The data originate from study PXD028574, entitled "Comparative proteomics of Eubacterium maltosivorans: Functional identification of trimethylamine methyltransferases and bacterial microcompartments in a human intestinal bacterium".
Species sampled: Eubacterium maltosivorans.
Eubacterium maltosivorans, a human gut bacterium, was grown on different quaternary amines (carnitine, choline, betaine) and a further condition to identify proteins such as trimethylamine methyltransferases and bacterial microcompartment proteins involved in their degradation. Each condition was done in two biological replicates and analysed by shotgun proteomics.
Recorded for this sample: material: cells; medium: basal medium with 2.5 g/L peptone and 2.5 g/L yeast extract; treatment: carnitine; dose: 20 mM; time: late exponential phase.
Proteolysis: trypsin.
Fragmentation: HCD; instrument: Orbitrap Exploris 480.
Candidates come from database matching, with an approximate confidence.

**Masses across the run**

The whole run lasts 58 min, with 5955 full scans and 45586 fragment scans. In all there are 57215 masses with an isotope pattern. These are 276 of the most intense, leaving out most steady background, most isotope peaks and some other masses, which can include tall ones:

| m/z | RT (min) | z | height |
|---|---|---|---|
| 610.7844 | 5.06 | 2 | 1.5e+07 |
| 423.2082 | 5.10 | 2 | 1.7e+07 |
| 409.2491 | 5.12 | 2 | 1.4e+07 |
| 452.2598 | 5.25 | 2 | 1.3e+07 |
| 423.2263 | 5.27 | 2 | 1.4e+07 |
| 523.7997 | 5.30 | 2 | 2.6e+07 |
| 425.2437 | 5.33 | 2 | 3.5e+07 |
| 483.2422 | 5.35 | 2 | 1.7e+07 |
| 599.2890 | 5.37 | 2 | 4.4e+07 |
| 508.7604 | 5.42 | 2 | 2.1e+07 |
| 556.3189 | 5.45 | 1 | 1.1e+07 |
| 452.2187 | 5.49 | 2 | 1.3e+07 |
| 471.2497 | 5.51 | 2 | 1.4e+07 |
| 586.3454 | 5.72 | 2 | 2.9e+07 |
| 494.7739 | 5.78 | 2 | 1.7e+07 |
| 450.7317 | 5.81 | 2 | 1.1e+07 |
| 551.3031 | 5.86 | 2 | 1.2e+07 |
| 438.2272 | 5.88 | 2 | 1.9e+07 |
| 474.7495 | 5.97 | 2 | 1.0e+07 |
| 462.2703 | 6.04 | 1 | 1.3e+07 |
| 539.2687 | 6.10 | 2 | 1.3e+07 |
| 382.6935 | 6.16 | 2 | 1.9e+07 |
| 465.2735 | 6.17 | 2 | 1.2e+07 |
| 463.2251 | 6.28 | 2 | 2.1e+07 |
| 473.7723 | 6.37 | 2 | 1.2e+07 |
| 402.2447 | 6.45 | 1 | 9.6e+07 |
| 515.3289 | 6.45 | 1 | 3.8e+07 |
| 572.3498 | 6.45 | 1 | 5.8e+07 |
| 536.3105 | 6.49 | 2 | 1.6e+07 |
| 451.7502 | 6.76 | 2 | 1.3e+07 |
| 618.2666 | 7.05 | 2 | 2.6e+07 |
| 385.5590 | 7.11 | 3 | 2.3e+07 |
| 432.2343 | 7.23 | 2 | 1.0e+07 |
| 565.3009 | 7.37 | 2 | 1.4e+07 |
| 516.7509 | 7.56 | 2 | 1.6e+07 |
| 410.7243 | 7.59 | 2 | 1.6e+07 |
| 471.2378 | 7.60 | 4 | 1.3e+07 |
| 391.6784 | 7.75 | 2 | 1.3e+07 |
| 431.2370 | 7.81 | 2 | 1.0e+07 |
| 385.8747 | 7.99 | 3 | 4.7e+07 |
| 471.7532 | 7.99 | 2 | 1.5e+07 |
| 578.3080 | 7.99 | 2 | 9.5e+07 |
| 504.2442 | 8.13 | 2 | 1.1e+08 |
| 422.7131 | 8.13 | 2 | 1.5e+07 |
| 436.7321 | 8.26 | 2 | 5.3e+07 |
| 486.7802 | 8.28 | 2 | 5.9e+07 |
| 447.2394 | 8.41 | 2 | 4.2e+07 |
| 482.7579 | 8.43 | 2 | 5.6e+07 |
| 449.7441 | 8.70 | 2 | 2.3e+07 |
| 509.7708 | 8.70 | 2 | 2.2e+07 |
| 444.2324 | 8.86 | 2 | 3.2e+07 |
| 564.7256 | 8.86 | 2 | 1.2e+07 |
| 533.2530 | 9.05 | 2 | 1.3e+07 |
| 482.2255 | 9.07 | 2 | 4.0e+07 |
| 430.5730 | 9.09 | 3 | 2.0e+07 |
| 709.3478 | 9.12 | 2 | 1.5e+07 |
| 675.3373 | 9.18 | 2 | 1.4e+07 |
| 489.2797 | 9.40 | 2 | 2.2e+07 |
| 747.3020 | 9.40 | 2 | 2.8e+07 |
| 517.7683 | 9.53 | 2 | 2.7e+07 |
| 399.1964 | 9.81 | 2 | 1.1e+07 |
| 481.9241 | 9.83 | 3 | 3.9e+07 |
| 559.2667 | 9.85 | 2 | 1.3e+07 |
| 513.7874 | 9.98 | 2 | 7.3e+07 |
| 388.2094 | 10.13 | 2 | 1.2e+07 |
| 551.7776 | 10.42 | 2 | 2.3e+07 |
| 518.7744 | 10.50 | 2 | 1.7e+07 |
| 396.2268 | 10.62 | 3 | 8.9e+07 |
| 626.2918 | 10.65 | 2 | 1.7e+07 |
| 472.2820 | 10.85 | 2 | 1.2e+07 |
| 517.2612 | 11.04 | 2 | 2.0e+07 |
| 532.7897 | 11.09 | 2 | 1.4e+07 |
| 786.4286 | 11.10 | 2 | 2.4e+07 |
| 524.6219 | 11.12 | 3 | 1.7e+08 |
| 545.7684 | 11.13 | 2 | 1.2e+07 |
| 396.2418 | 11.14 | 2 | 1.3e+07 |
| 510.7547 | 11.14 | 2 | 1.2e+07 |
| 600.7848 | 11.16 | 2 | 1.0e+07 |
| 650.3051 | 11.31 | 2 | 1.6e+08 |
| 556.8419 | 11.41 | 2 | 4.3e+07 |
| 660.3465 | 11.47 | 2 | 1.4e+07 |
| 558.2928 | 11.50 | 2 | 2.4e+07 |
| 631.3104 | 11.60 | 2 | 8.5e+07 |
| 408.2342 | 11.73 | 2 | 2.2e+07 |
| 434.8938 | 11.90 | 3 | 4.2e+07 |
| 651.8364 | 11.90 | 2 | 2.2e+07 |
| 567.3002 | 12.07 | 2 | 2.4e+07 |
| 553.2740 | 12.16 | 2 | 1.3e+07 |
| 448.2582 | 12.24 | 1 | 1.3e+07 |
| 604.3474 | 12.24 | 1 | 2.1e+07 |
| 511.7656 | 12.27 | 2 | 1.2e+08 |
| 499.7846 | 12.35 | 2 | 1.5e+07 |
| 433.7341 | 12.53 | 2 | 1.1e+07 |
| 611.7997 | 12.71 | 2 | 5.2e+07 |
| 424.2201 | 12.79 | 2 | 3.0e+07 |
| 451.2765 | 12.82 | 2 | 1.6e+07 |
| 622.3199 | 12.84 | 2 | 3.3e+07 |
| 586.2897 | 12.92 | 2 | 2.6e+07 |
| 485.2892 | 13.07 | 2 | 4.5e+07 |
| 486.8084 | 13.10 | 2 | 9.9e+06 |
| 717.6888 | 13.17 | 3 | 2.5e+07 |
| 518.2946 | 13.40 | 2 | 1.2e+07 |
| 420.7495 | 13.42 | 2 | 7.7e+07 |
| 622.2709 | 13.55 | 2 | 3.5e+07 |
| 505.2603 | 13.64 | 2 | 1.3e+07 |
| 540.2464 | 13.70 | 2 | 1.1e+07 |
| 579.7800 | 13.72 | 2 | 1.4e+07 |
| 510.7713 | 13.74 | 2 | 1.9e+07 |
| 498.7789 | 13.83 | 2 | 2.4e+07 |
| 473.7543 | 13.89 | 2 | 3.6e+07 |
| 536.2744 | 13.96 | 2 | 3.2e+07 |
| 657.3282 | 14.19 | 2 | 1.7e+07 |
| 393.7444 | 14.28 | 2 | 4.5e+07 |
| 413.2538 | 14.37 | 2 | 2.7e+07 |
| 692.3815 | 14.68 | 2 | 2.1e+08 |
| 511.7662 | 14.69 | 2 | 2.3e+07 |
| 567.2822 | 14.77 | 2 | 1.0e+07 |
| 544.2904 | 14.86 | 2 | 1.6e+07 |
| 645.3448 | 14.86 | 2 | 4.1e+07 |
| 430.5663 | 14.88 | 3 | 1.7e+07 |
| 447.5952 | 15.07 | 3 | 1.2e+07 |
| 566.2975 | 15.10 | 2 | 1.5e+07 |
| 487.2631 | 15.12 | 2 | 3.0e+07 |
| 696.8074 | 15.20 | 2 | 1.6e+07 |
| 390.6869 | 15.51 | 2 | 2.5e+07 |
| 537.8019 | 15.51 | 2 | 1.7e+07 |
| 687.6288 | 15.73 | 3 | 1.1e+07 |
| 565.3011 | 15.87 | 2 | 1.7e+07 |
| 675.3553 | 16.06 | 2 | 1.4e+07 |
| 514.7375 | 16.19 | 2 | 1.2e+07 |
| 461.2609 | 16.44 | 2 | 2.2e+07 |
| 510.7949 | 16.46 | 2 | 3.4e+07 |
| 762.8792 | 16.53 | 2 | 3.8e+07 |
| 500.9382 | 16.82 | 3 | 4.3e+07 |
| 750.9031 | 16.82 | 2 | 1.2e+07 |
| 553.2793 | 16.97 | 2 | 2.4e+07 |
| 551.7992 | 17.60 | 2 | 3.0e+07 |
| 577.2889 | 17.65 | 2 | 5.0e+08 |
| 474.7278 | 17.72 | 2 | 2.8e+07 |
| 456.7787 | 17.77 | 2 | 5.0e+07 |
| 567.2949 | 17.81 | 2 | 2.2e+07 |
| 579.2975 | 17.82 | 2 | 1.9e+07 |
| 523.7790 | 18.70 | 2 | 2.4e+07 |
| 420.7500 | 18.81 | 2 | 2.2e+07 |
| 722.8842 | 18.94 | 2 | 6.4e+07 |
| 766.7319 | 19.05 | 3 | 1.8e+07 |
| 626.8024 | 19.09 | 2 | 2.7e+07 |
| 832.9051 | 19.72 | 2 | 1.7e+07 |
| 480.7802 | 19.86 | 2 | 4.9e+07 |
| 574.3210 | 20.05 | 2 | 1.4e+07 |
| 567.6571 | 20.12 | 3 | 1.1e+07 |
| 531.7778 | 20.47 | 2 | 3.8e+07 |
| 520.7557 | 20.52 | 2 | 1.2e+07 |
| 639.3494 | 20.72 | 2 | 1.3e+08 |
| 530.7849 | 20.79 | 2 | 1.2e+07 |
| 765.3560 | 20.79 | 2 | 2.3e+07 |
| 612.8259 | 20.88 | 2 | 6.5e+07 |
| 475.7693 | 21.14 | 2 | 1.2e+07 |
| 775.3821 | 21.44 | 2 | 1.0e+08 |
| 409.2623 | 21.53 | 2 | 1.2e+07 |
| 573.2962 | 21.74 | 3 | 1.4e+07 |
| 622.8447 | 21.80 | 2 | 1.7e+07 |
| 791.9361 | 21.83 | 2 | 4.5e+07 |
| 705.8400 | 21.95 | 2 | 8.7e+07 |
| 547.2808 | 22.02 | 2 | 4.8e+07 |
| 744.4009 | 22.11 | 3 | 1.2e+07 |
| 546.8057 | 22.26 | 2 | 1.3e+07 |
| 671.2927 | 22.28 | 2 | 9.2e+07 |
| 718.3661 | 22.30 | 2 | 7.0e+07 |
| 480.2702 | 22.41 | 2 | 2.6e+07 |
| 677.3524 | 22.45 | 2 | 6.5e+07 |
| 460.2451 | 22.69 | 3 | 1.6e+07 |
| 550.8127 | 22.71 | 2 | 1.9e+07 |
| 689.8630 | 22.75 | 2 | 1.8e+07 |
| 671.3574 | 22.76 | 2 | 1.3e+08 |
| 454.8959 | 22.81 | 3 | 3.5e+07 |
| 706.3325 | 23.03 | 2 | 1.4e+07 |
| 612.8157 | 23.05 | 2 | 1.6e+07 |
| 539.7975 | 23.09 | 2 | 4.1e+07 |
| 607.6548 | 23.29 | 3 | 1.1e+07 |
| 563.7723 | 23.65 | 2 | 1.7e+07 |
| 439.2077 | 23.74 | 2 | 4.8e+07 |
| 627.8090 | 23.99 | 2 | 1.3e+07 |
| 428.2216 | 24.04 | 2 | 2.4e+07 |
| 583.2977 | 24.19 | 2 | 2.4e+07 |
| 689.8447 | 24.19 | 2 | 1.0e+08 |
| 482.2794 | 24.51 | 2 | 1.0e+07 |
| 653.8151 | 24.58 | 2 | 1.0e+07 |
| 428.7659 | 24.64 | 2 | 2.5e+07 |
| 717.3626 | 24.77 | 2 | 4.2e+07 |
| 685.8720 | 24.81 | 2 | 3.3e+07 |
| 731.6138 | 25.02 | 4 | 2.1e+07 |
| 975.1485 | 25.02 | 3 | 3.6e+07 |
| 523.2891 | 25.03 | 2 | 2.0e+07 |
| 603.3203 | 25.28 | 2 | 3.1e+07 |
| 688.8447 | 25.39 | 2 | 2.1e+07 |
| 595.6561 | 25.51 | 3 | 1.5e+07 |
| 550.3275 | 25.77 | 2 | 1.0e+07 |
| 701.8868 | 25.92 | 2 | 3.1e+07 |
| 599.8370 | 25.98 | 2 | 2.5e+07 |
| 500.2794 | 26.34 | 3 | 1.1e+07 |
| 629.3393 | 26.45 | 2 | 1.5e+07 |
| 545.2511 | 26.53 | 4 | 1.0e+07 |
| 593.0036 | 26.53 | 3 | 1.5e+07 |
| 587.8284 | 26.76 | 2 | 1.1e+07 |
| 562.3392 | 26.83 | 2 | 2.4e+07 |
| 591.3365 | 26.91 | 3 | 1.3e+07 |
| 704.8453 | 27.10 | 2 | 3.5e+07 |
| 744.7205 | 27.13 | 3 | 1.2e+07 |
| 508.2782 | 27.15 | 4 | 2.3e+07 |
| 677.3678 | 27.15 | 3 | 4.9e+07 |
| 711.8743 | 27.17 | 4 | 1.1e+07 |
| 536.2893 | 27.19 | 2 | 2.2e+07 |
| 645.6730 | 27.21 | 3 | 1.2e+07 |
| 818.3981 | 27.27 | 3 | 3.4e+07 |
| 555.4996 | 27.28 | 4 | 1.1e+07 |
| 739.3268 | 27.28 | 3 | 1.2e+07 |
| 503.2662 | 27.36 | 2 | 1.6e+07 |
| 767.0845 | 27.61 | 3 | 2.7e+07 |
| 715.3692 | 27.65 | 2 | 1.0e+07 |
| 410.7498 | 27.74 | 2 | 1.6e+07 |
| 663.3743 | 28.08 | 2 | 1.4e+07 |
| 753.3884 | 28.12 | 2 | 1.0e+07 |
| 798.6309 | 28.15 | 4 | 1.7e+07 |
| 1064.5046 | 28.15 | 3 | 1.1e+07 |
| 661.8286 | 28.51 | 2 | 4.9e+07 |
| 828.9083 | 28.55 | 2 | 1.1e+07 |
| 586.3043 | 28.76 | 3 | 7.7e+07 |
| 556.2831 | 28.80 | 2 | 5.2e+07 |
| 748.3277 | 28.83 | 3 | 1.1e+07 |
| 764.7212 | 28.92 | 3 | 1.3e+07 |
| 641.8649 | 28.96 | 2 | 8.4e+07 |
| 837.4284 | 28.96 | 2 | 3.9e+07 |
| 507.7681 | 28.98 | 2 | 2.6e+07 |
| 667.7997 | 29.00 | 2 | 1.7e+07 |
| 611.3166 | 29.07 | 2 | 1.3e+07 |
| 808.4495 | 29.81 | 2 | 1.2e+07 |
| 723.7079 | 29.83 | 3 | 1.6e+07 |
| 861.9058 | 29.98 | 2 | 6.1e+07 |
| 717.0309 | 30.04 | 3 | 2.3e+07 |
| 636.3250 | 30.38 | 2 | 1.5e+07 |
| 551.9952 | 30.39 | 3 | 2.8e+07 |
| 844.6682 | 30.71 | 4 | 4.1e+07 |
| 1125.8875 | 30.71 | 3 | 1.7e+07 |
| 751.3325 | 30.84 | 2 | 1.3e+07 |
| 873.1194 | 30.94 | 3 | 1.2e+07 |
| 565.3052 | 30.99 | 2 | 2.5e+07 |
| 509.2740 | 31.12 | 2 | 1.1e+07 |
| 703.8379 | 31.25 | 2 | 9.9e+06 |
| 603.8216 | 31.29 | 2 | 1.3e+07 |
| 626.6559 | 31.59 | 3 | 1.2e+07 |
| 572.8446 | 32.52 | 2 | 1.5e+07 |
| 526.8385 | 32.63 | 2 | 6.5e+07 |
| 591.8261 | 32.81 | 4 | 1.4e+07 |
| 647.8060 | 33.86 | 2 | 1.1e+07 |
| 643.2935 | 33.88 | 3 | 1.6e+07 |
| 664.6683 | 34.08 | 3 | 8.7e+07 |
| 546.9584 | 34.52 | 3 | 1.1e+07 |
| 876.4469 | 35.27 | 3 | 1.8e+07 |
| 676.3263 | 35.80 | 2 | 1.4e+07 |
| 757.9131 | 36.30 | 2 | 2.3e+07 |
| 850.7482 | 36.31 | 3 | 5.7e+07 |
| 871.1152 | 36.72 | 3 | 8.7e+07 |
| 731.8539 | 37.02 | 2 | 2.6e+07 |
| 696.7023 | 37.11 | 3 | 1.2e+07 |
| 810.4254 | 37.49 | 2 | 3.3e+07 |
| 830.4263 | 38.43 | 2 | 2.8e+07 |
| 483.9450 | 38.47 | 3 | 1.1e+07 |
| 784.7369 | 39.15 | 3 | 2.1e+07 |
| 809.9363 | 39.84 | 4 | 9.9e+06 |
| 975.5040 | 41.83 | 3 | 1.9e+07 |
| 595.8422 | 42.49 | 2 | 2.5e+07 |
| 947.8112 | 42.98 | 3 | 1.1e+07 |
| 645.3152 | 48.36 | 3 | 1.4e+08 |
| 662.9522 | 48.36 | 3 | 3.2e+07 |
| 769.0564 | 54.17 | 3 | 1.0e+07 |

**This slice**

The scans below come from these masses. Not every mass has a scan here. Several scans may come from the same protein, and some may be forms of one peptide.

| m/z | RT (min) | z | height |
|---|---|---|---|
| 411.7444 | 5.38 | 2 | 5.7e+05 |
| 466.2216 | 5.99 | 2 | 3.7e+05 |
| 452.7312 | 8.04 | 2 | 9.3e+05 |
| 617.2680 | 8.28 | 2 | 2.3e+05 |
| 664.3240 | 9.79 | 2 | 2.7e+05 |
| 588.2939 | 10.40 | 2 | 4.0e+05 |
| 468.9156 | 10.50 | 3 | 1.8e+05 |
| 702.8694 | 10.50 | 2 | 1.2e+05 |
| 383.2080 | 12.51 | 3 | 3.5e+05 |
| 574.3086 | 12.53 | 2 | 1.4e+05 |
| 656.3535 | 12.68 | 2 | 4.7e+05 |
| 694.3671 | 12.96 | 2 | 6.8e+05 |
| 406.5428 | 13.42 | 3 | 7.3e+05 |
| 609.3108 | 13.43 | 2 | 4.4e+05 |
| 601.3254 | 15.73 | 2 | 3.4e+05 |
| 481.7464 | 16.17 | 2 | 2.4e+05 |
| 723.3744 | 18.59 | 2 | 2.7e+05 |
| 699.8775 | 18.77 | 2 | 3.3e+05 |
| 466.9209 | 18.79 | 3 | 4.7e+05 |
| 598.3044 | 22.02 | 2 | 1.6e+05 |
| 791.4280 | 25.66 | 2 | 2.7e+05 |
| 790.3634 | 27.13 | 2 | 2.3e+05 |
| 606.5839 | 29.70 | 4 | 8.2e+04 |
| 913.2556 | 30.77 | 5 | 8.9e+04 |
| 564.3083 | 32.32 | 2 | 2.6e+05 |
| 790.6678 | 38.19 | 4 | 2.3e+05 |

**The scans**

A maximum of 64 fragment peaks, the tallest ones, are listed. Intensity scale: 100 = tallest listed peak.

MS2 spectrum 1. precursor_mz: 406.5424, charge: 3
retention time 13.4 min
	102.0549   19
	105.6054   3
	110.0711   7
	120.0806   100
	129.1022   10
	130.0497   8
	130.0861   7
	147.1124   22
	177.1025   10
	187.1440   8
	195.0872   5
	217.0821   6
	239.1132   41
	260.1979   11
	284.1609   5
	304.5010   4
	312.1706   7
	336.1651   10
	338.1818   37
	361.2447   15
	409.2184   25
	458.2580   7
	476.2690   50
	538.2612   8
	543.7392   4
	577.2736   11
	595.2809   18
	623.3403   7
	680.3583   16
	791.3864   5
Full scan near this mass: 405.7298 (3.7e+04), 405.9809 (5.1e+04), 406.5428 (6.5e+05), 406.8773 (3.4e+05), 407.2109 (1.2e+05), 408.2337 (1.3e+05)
Marked peaks:
y1 147.1124
y2 260.1979
y3 361.2447
y4 476.2690
y5 623.3403
y5^2+ 312.1706
y6 680.3583
b2 239.1132
b3 338.1818
b4 409.2184
b5 538.2612
b6 595.2809
y1-H2O 129.1022
y1-NH3 130.0861
y4-H2O 458.2580
y7-H2O 791.3864
b6-H2O 577.2736
int. DT 217.0821
E immonium 102.0549
H immonium 110.0711
F immonium 120.0806
Suggested sequence: THVAEGFDTIK - 99%

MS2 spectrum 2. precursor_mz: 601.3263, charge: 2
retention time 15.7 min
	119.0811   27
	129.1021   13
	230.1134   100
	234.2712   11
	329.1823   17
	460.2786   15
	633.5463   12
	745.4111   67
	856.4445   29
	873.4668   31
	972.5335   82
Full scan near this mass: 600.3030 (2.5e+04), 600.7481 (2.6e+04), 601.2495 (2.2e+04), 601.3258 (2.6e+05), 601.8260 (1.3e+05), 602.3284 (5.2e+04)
Marked peaks:
y4 460.2786
y7 745.4111
y8 873.4668
y9 972.5335
b2 230.1134
b3 329.1823
y1-H2O 129.1021
y8-NH3 856.4445
Suggested sequence: TQVQGVEELAK - 90%

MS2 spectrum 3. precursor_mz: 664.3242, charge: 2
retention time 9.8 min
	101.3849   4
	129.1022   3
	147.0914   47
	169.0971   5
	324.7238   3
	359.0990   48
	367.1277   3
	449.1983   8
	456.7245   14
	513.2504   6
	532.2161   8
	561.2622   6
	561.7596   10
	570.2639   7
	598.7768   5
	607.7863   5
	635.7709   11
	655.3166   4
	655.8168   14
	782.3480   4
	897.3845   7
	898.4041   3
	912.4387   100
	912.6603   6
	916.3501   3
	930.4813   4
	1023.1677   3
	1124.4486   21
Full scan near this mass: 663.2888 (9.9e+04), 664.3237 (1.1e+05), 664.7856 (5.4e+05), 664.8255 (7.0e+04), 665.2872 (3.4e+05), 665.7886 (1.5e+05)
Marked peaks:
b4 532.2161
b6 782.3480
b7 897.3845
b7^2+ 449.1983
b8^2+ 513.2504
b9^2+ 570.2639
b10^2+ 598.7768
b9-H2O^2+ 561.2622
b9-NH3^2+ 561.7596
precursor-H2O^2+ 655.3166
precursor-NH3^2+ 655.8168
Suggested sequence: RMEDHLDKNGI - 99%

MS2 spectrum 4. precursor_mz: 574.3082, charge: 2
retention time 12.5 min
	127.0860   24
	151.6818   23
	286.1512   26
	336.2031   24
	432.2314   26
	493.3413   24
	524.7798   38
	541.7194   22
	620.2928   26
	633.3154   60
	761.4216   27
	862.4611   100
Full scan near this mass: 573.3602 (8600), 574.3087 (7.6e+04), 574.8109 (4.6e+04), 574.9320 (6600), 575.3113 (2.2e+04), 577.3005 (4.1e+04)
Marked peaks:
y5 633.3154
y6 761.4216
y7 862.4611
y8^2+ 524.7798
b2 286.1512
Suggested sequence: VWTKDELTR - 99%

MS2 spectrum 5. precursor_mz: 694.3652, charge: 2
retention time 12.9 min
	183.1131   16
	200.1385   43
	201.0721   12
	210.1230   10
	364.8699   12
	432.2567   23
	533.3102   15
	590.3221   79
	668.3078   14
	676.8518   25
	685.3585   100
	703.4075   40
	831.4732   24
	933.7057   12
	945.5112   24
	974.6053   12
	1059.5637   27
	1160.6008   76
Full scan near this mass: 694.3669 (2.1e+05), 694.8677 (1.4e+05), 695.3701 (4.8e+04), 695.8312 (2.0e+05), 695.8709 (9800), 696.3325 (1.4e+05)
Marked peaks:
y4 432.2567
y5 533.3102
y6 590.3221
y7 703.4075
y8 831.4732
y9 945.5112
y10 1059.5637
y11 1160.6008
b2-H2O 210.1230
b6-NH3 668.3078
a2 200.1385
precursor-H2O^2+ 685.3585
Suggested sequence: QVTNNQLGTGSLR - 99%

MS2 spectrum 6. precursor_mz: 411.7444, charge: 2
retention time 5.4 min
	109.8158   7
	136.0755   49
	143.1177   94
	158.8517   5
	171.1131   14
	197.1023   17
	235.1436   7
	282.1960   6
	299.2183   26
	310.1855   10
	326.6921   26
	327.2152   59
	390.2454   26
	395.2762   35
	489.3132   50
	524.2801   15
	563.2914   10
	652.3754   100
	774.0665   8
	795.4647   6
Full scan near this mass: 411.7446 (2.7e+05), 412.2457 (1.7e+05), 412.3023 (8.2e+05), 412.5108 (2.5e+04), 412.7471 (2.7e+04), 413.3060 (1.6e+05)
Marked peaks:
y3 390.2454
y4 489.3132
y5 652.3754
y5^2+ 326.6921
b2 171.1131
a2 143.1177
Y immonium 136.0755
Suggested sequence: GIYVSRK - 95%

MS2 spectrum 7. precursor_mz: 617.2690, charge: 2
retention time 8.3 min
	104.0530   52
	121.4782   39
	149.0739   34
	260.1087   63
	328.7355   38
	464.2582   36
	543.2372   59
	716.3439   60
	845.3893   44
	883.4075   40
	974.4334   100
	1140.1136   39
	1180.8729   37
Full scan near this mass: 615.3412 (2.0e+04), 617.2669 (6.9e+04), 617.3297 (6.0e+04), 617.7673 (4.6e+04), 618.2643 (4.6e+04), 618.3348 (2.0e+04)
Marked peaks:
y4 464.2582
y6 716.3439
y7 845.3893
y8 974.4334
b2 260.1087
y9-NH3^2+ 543.2372
M immonium 104.0530
Suggested sequence: MQEEHDAFAR - 90%

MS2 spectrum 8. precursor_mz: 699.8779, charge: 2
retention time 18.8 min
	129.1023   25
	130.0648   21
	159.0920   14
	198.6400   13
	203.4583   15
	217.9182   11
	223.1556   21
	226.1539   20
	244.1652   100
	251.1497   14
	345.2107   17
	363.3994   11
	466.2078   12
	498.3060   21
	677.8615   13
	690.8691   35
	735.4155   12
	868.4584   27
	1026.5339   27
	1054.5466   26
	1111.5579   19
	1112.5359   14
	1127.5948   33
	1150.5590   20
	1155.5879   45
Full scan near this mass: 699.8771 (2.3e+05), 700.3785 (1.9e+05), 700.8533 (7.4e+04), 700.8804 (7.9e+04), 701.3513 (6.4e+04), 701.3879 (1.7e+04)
Marked peaks:
y2 244.1652
y3 345.2107
b4 498.3060
b8 868.4584
b9 1054.5466
b10 1155.5879
y1-H2O 129.1023
y2-H2O 226.1539
y10-H2O 1111.5579
y10-NH3 1112.5359
a10 1127.5948
precursor-H2O^2+ 690.8691
W immonium 159.0920
Suggested sequence: IRLDANQGWTPK - 90%

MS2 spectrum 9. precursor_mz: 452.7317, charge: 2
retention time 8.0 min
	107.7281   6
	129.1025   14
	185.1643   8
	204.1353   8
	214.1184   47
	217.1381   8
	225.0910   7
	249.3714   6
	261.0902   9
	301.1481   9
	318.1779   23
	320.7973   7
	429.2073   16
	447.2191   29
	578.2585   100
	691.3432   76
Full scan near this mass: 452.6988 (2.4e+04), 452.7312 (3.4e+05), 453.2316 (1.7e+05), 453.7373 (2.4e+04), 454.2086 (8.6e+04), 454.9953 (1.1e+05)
Marked peaks:
y2 204.1353
y3 318.1779
y4 447.2191
y5 578.2585
y6 691.3432
b3 214.1184
y1-H2O 129.1025
y3-NH3 301.1481
y4-H2O 429.2073
int. ME 261.0902
Suggested sequence: GGVIMENGK - 99%

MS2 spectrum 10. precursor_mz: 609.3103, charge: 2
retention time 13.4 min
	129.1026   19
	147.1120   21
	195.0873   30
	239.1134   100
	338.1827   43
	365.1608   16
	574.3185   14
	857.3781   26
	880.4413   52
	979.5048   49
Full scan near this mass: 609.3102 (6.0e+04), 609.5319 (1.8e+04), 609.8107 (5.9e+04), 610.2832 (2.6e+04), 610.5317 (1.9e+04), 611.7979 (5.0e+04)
Same neutral mass as scan 1, in a different charge state and at about the same time. Recurring here: scan 1's b2, b3 and y1.
Marked peaks:
y1 147.1120
y8 880.4413
y9 979.5048
b2 239.1134
b3 338.1827
b8 857.3781
y1-H2O 129.1026
Suggested sequence: THVAEGFDTIK - 90%

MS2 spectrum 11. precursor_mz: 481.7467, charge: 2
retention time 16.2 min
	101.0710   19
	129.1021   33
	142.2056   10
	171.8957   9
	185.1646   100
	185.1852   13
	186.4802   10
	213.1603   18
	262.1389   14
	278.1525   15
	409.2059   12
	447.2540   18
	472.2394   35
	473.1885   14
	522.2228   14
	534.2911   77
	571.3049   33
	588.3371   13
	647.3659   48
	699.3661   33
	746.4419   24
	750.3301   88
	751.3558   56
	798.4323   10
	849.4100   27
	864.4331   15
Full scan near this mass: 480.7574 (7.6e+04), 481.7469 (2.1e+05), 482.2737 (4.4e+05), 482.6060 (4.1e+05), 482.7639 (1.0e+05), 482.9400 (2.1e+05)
Marked peaks:
y2 278.1525
y4 522.2228
y6 750.3301
y7 849.4100
b2 213.1603
y1-H2O 129.1021
a2 185.1646
int. IDDE 473.1885
Suggested sequence: IVIDDEMK - 98%
Further peaks fit a co-eluting peptide: KDDIVQVISGKDK, 3+, precursor 482.27. Ions: y2 262.1389, y4 447.2540, b4 472.2394, y5 534.2911, b5 571.3049, b6 699.3661, y7 746.4419, b7 798.4323

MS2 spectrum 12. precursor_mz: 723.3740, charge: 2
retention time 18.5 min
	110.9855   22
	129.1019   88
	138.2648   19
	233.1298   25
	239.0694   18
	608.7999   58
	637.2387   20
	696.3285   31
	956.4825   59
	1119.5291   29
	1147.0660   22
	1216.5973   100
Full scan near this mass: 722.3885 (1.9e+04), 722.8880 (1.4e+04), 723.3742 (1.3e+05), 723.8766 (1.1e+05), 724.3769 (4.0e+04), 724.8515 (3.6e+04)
Marked peaks:
y6 696.3285
y8 956.4825
y9 1119.5291
y10 1216.5973
y10^2+ 608.7999
y1-H2O 129.1019
Suggested sequence: KTPYFINTGNYK - 90%

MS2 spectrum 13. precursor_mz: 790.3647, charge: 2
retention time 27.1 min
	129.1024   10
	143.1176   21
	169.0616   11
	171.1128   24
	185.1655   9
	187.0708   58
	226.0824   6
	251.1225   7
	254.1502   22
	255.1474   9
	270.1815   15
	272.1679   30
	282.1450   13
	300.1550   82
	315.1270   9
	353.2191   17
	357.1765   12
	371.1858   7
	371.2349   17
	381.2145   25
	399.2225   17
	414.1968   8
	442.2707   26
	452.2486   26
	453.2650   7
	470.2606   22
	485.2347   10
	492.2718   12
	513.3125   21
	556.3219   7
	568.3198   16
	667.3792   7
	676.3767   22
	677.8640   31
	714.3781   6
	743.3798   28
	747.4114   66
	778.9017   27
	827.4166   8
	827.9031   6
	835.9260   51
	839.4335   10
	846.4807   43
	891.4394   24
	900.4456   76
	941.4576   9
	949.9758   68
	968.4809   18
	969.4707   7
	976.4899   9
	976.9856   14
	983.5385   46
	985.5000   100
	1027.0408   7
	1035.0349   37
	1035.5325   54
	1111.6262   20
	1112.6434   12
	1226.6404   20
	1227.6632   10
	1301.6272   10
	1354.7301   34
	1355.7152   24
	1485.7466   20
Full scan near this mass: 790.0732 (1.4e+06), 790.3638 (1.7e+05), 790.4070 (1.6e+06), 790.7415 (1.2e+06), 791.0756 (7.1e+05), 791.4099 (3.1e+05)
Marked peaks:
y2 272.1679
y6 568.3198
y7 667.3792
y9 839.4335
y10 968.4809
y13 1301.6272
y2-NH3 255.1474
a2 251.1225
Suggested sequence: FMADFEGDVPGAAPR - 90%
Further peaks fit a co-eluting peptide: EGIVAVENAMGADKHVAYAAVPR, 3+, precursor 790.07. Ions: b2 187.0708, b3 300.1550, b4 399.2225, b5 470.2606, y5 513.3125, y6 676.3767, y7 747.4114, y8 846.4807, y9 983.5385

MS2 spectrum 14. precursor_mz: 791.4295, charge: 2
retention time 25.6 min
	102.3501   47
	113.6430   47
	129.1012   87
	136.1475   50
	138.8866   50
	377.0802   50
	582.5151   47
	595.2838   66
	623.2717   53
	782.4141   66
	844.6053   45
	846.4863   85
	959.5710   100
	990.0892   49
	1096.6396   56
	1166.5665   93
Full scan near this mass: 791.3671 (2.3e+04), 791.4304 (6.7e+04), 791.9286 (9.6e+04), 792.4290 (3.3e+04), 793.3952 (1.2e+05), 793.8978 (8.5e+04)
Marked peaks:
y8 846.4863
y9 959.5710
y10 1096.6396
b6 623.2717
b11 1166.5665
y1-H2O 129.1012
a6 595.2838
precursor-H2O^2+ 782.4141
Suggested sequence: ADLDAHLTLTDVAVK - 90%

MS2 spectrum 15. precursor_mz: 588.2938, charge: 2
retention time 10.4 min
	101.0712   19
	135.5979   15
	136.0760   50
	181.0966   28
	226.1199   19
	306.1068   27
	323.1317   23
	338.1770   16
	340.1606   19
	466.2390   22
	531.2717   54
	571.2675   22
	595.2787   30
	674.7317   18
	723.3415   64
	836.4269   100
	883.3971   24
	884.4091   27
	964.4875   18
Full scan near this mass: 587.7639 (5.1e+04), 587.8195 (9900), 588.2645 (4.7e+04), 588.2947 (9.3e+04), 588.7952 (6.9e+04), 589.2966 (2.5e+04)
Marked peaks:
y2 338.1770
y3 466.2390
y4 595.2787
y5 723.3415
y6 836.4269
y7 964.4875
y8^2+ 531.2717
b3 340.1606
b3-NH3 323.1317
int. PQ 226.1199
Q immonium 101.0712
Y immonium 136.0760
Suggested sequence: NPQLQEQYR - 99%

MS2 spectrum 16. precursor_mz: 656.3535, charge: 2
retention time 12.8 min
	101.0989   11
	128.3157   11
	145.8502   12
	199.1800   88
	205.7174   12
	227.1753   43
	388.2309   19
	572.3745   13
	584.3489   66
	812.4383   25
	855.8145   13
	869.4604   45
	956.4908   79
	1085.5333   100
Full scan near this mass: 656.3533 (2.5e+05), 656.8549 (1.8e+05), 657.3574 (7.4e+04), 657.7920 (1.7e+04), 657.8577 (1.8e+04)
Marked peaks:
y4 388.2309
y6 584.3489
y9 812.4383
y10 869.4604
y11 956.4908
y12 1085.5333
b2 227.1753
a2 199.1800
Suggested sequence: LIESGGGNPVAAAR - 90%

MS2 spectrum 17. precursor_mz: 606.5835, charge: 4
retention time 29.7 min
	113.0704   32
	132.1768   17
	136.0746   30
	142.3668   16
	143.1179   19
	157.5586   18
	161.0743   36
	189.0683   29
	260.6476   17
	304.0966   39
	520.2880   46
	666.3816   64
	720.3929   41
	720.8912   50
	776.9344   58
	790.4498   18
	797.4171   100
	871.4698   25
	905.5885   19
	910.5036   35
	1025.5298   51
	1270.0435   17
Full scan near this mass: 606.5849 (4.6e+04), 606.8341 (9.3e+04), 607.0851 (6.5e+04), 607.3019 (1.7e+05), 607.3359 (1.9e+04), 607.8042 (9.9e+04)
Marked peaks:
y4 520.2880
y4^2+ 260.6476
y11^2+ 720.3929
y12^2+ 776.9344
y15-H2O^2+ 910.5036
a2 143.1179
Y immonium 136.0746
y11^2+ M+1 720.8912
Suggested sequence: GLTEKGDAVLIQRPVYYPFTR - 60%; else none of these - 40%
Further peaks fit a co-eluting peptide: GMDIMFVTTAK, 2+, precursor 607.30. Ions: b2 189.0683, b3 304.0966, y6 666.3816, y7 797.4171, y9 1025.5298

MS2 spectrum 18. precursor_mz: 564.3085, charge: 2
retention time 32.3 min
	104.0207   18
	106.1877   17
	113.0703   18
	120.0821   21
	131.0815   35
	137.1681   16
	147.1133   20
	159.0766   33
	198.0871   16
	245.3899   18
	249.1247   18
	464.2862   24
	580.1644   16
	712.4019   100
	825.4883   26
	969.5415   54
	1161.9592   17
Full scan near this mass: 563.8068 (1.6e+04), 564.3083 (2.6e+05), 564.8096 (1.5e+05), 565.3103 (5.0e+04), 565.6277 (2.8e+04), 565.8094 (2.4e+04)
Marked peaks:
y1 147.1133
y4 464.2862
y6 712.4019
y7 825.4883
y9 969.5415
b2 159.0766
b3-H2O 198.0871
a2 131.0815
int. FT 249.1247
F immonium 120.0821
Suggested sequence: GTGSIFTFGIK - 99%

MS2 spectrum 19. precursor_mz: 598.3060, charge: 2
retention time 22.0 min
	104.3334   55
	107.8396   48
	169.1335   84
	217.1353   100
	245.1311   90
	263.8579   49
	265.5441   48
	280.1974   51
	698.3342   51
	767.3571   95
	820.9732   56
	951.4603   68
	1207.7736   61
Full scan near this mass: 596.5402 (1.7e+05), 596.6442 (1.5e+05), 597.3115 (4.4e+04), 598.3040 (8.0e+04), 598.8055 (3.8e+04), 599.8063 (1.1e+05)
Marked peaks:
y7 767.3571
y9 951.4603
b2 245.1311
a2 217.1353
Suggested sequence: LMALGEDGVYK - 60%; else none of these - 40%

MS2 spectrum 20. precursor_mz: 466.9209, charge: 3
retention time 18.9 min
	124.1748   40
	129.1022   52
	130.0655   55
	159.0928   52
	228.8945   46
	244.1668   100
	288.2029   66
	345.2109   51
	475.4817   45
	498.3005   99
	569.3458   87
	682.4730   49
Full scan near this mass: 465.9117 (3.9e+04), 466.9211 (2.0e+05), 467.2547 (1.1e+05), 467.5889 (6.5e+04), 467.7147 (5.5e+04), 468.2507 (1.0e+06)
The same neutral mass as scan 8, in a different charge state and at about the same time. Shared peaks include scan 8's b4, y2 and y3.
Marked peaks:
y2 244.1668
y3 345.2109
b4 498.3005
b5 569.3458
y1-H2O 129.1022
W immonium 159.0928
Suggested sequence: IRLDANQGWTPK - 90%

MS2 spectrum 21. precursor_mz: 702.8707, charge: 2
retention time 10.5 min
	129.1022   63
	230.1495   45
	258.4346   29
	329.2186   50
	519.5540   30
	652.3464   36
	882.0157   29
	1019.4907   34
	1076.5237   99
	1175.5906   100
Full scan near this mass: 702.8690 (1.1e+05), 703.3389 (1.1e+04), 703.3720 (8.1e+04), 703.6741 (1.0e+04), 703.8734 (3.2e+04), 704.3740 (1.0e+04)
Marked peaks:
y10 1076.5237
y11 1175.5906
y12^2+ 652.3464
b2 230.1495
b3 329.2186
Suggested sequence: TKVGTTVEEDVAR - 90%

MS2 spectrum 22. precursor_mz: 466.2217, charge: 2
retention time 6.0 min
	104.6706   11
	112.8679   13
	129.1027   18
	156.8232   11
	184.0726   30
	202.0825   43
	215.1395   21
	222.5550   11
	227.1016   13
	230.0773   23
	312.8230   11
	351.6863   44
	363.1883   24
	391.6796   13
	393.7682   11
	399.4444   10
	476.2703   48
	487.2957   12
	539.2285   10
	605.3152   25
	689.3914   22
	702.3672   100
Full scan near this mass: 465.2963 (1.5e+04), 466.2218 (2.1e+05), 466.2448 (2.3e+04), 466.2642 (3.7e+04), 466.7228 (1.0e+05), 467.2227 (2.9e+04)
Marked peaks:
y3 363.1883
y4 476.2703
y5 605.3152
y6 702.3672
y6^2+ 351.6863
b2 230.0773
y1-H2O 129.1027
a2 202.0825
int. PE 227.1016
Suggested sequence: NDPELSEK - 99%

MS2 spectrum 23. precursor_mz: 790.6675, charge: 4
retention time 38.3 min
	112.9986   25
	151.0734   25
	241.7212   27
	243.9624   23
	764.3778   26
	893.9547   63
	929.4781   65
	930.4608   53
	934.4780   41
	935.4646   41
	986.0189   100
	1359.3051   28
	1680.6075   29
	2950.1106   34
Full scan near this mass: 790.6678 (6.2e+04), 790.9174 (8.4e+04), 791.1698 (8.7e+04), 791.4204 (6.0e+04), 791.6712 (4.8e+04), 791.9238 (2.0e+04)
Marked peaks:
y8 934.4780
b17^2+ 893.9547
b18^2+ 929.4781
b19^2+ 986.0189
Suggested sequence: SLVIHPATTTHQQLSGDALLAAGITEDMIR - 60%; else none of these - 40%

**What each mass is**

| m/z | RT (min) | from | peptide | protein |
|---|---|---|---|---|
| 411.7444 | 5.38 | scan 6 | GIYVSRK | S-ribosylhomocysteine lyase (A0A4P9C6U7) |
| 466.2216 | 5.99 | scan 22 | NDPELSEK | S-ribosylhomocysteine lyase (A0A4P9C6U7) |
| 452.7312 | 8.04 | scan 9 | GGVIMENGK | Dipeptide epimerase (A0A4P9C774) |
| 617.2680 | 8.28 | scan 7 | MQEEHDAFAR | arcA |
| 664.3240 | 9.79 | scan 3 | RMEDHLDKNGI | pyrE |
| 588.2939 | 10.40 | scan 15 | NPQLQEQYR | gpmA |
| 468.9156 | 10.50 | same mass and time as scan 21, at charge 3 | TKVGTTVEEDVAR | Dipeptide epimerase (A0A4P9C774) |
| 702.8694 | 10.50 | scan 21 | TKVGTTVEEDVAR | Dipeptide epimerase (A0A4P9C774) |
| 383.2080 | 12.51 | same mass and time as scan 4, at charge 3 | VWTKDELTR | cysteine-S-conjugate beta-lyase (A0A4P9CER8) |
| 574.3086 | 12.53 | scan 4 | VWTKDELTR | cysteine-S-conjugate beta-lyase (A0A4P9CER8) |
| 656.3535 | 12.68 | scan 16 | LIESGGGNPVAAAR | arcA |
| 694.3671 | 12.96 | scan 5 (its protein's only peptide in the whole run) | QVTNNQLGTGSLR | thiM (rests on one peptide) |
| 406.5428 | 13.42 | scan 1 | THVAEGFDTIK | Dipeptide epimerase (A0A4P9C774) |
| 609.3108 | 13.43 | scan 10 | THVAEGFDTIK | Dipeptide epimerase (A0A4P9C774) |
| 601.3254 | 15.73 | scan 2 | TQVQGVEELAK | arcA |
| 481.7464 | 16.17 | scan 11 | IVIDDEMK | pyrE |
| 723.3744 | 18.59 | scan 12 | KTPYFINTGNYK | pyrE |
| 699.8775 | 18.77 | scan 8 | IRLDANQGWTPK | Dipeptide epimerase (A0A4P9C774) |
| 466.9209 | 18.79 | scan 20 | IRLDANQGWTPK | Dipeptide epimerase (A0A4P9C774) |
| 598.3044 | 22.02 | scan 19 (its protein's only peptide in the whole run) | LMALGEDGVYK (uncertain) | rph, if the peptide is right (rests on one peptide) |
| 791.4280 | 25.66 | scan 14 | ADLDAHLTLTDVAVK | Dipeptide epimerase (A0A4P9C774) |
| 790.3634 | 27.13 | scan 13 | FMADFEGDVPGAAPR | S-ribosylhomocysteine lyase (A0A4P9C6U7) |
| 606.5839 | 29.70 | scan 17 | GLTEKGDAVLIQRPVYYPFTR (uncertain) | cysteine-S-conjugate beta-lyase (A0A4P9CER8), if the peptide is right |
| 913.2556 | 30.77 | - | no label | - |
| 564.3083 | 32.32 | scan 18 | GTGSIFTFGIK | O-acetylhomoserine aminocarboxypropyltransferase/cysteine synthase (A0A4P9C9W3) |
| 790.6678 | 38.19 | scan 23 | SLVIHPATTTHQQLSGDALLAAGITEDMIR (uncertain) | O-acetylhomoserine aminocarboxypropyltransferase/cysteine synthase (A0A4P9C9W3), if the peptide is right |

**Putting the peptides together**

- Scans 1, 8, 9, 10, 14, 20 and 21: 5 peptides of Dipeptide epimerase (CPZ25_008125, A0A4P9C774). These scans cover residues 149-172, 186-197 and 317-340 of its 354 residues.
- Scans 2, 7 and 16: 3 peptides of Arginine deiminase (arcA, A0A4P9CAN0). These scans cover residues 49-58, 239-249 and 333-346 of its 411 residues.
- Scans 3, 11 and 12: 3 peptides of Orotate phosphoribosyltransferase (pyrE, A0A4P9CBM0). These scans cover residues 29-40, 202-209 and 211-221 of its 221 residues.
- Scans 6, 13 and 22: 3 peptides of S-ribosylhomocysteine lyase (CPZ25_007310, A0A4P9C6U7). These scans cover residues 17-23, 65-72 and 108-122 of its 159 residues.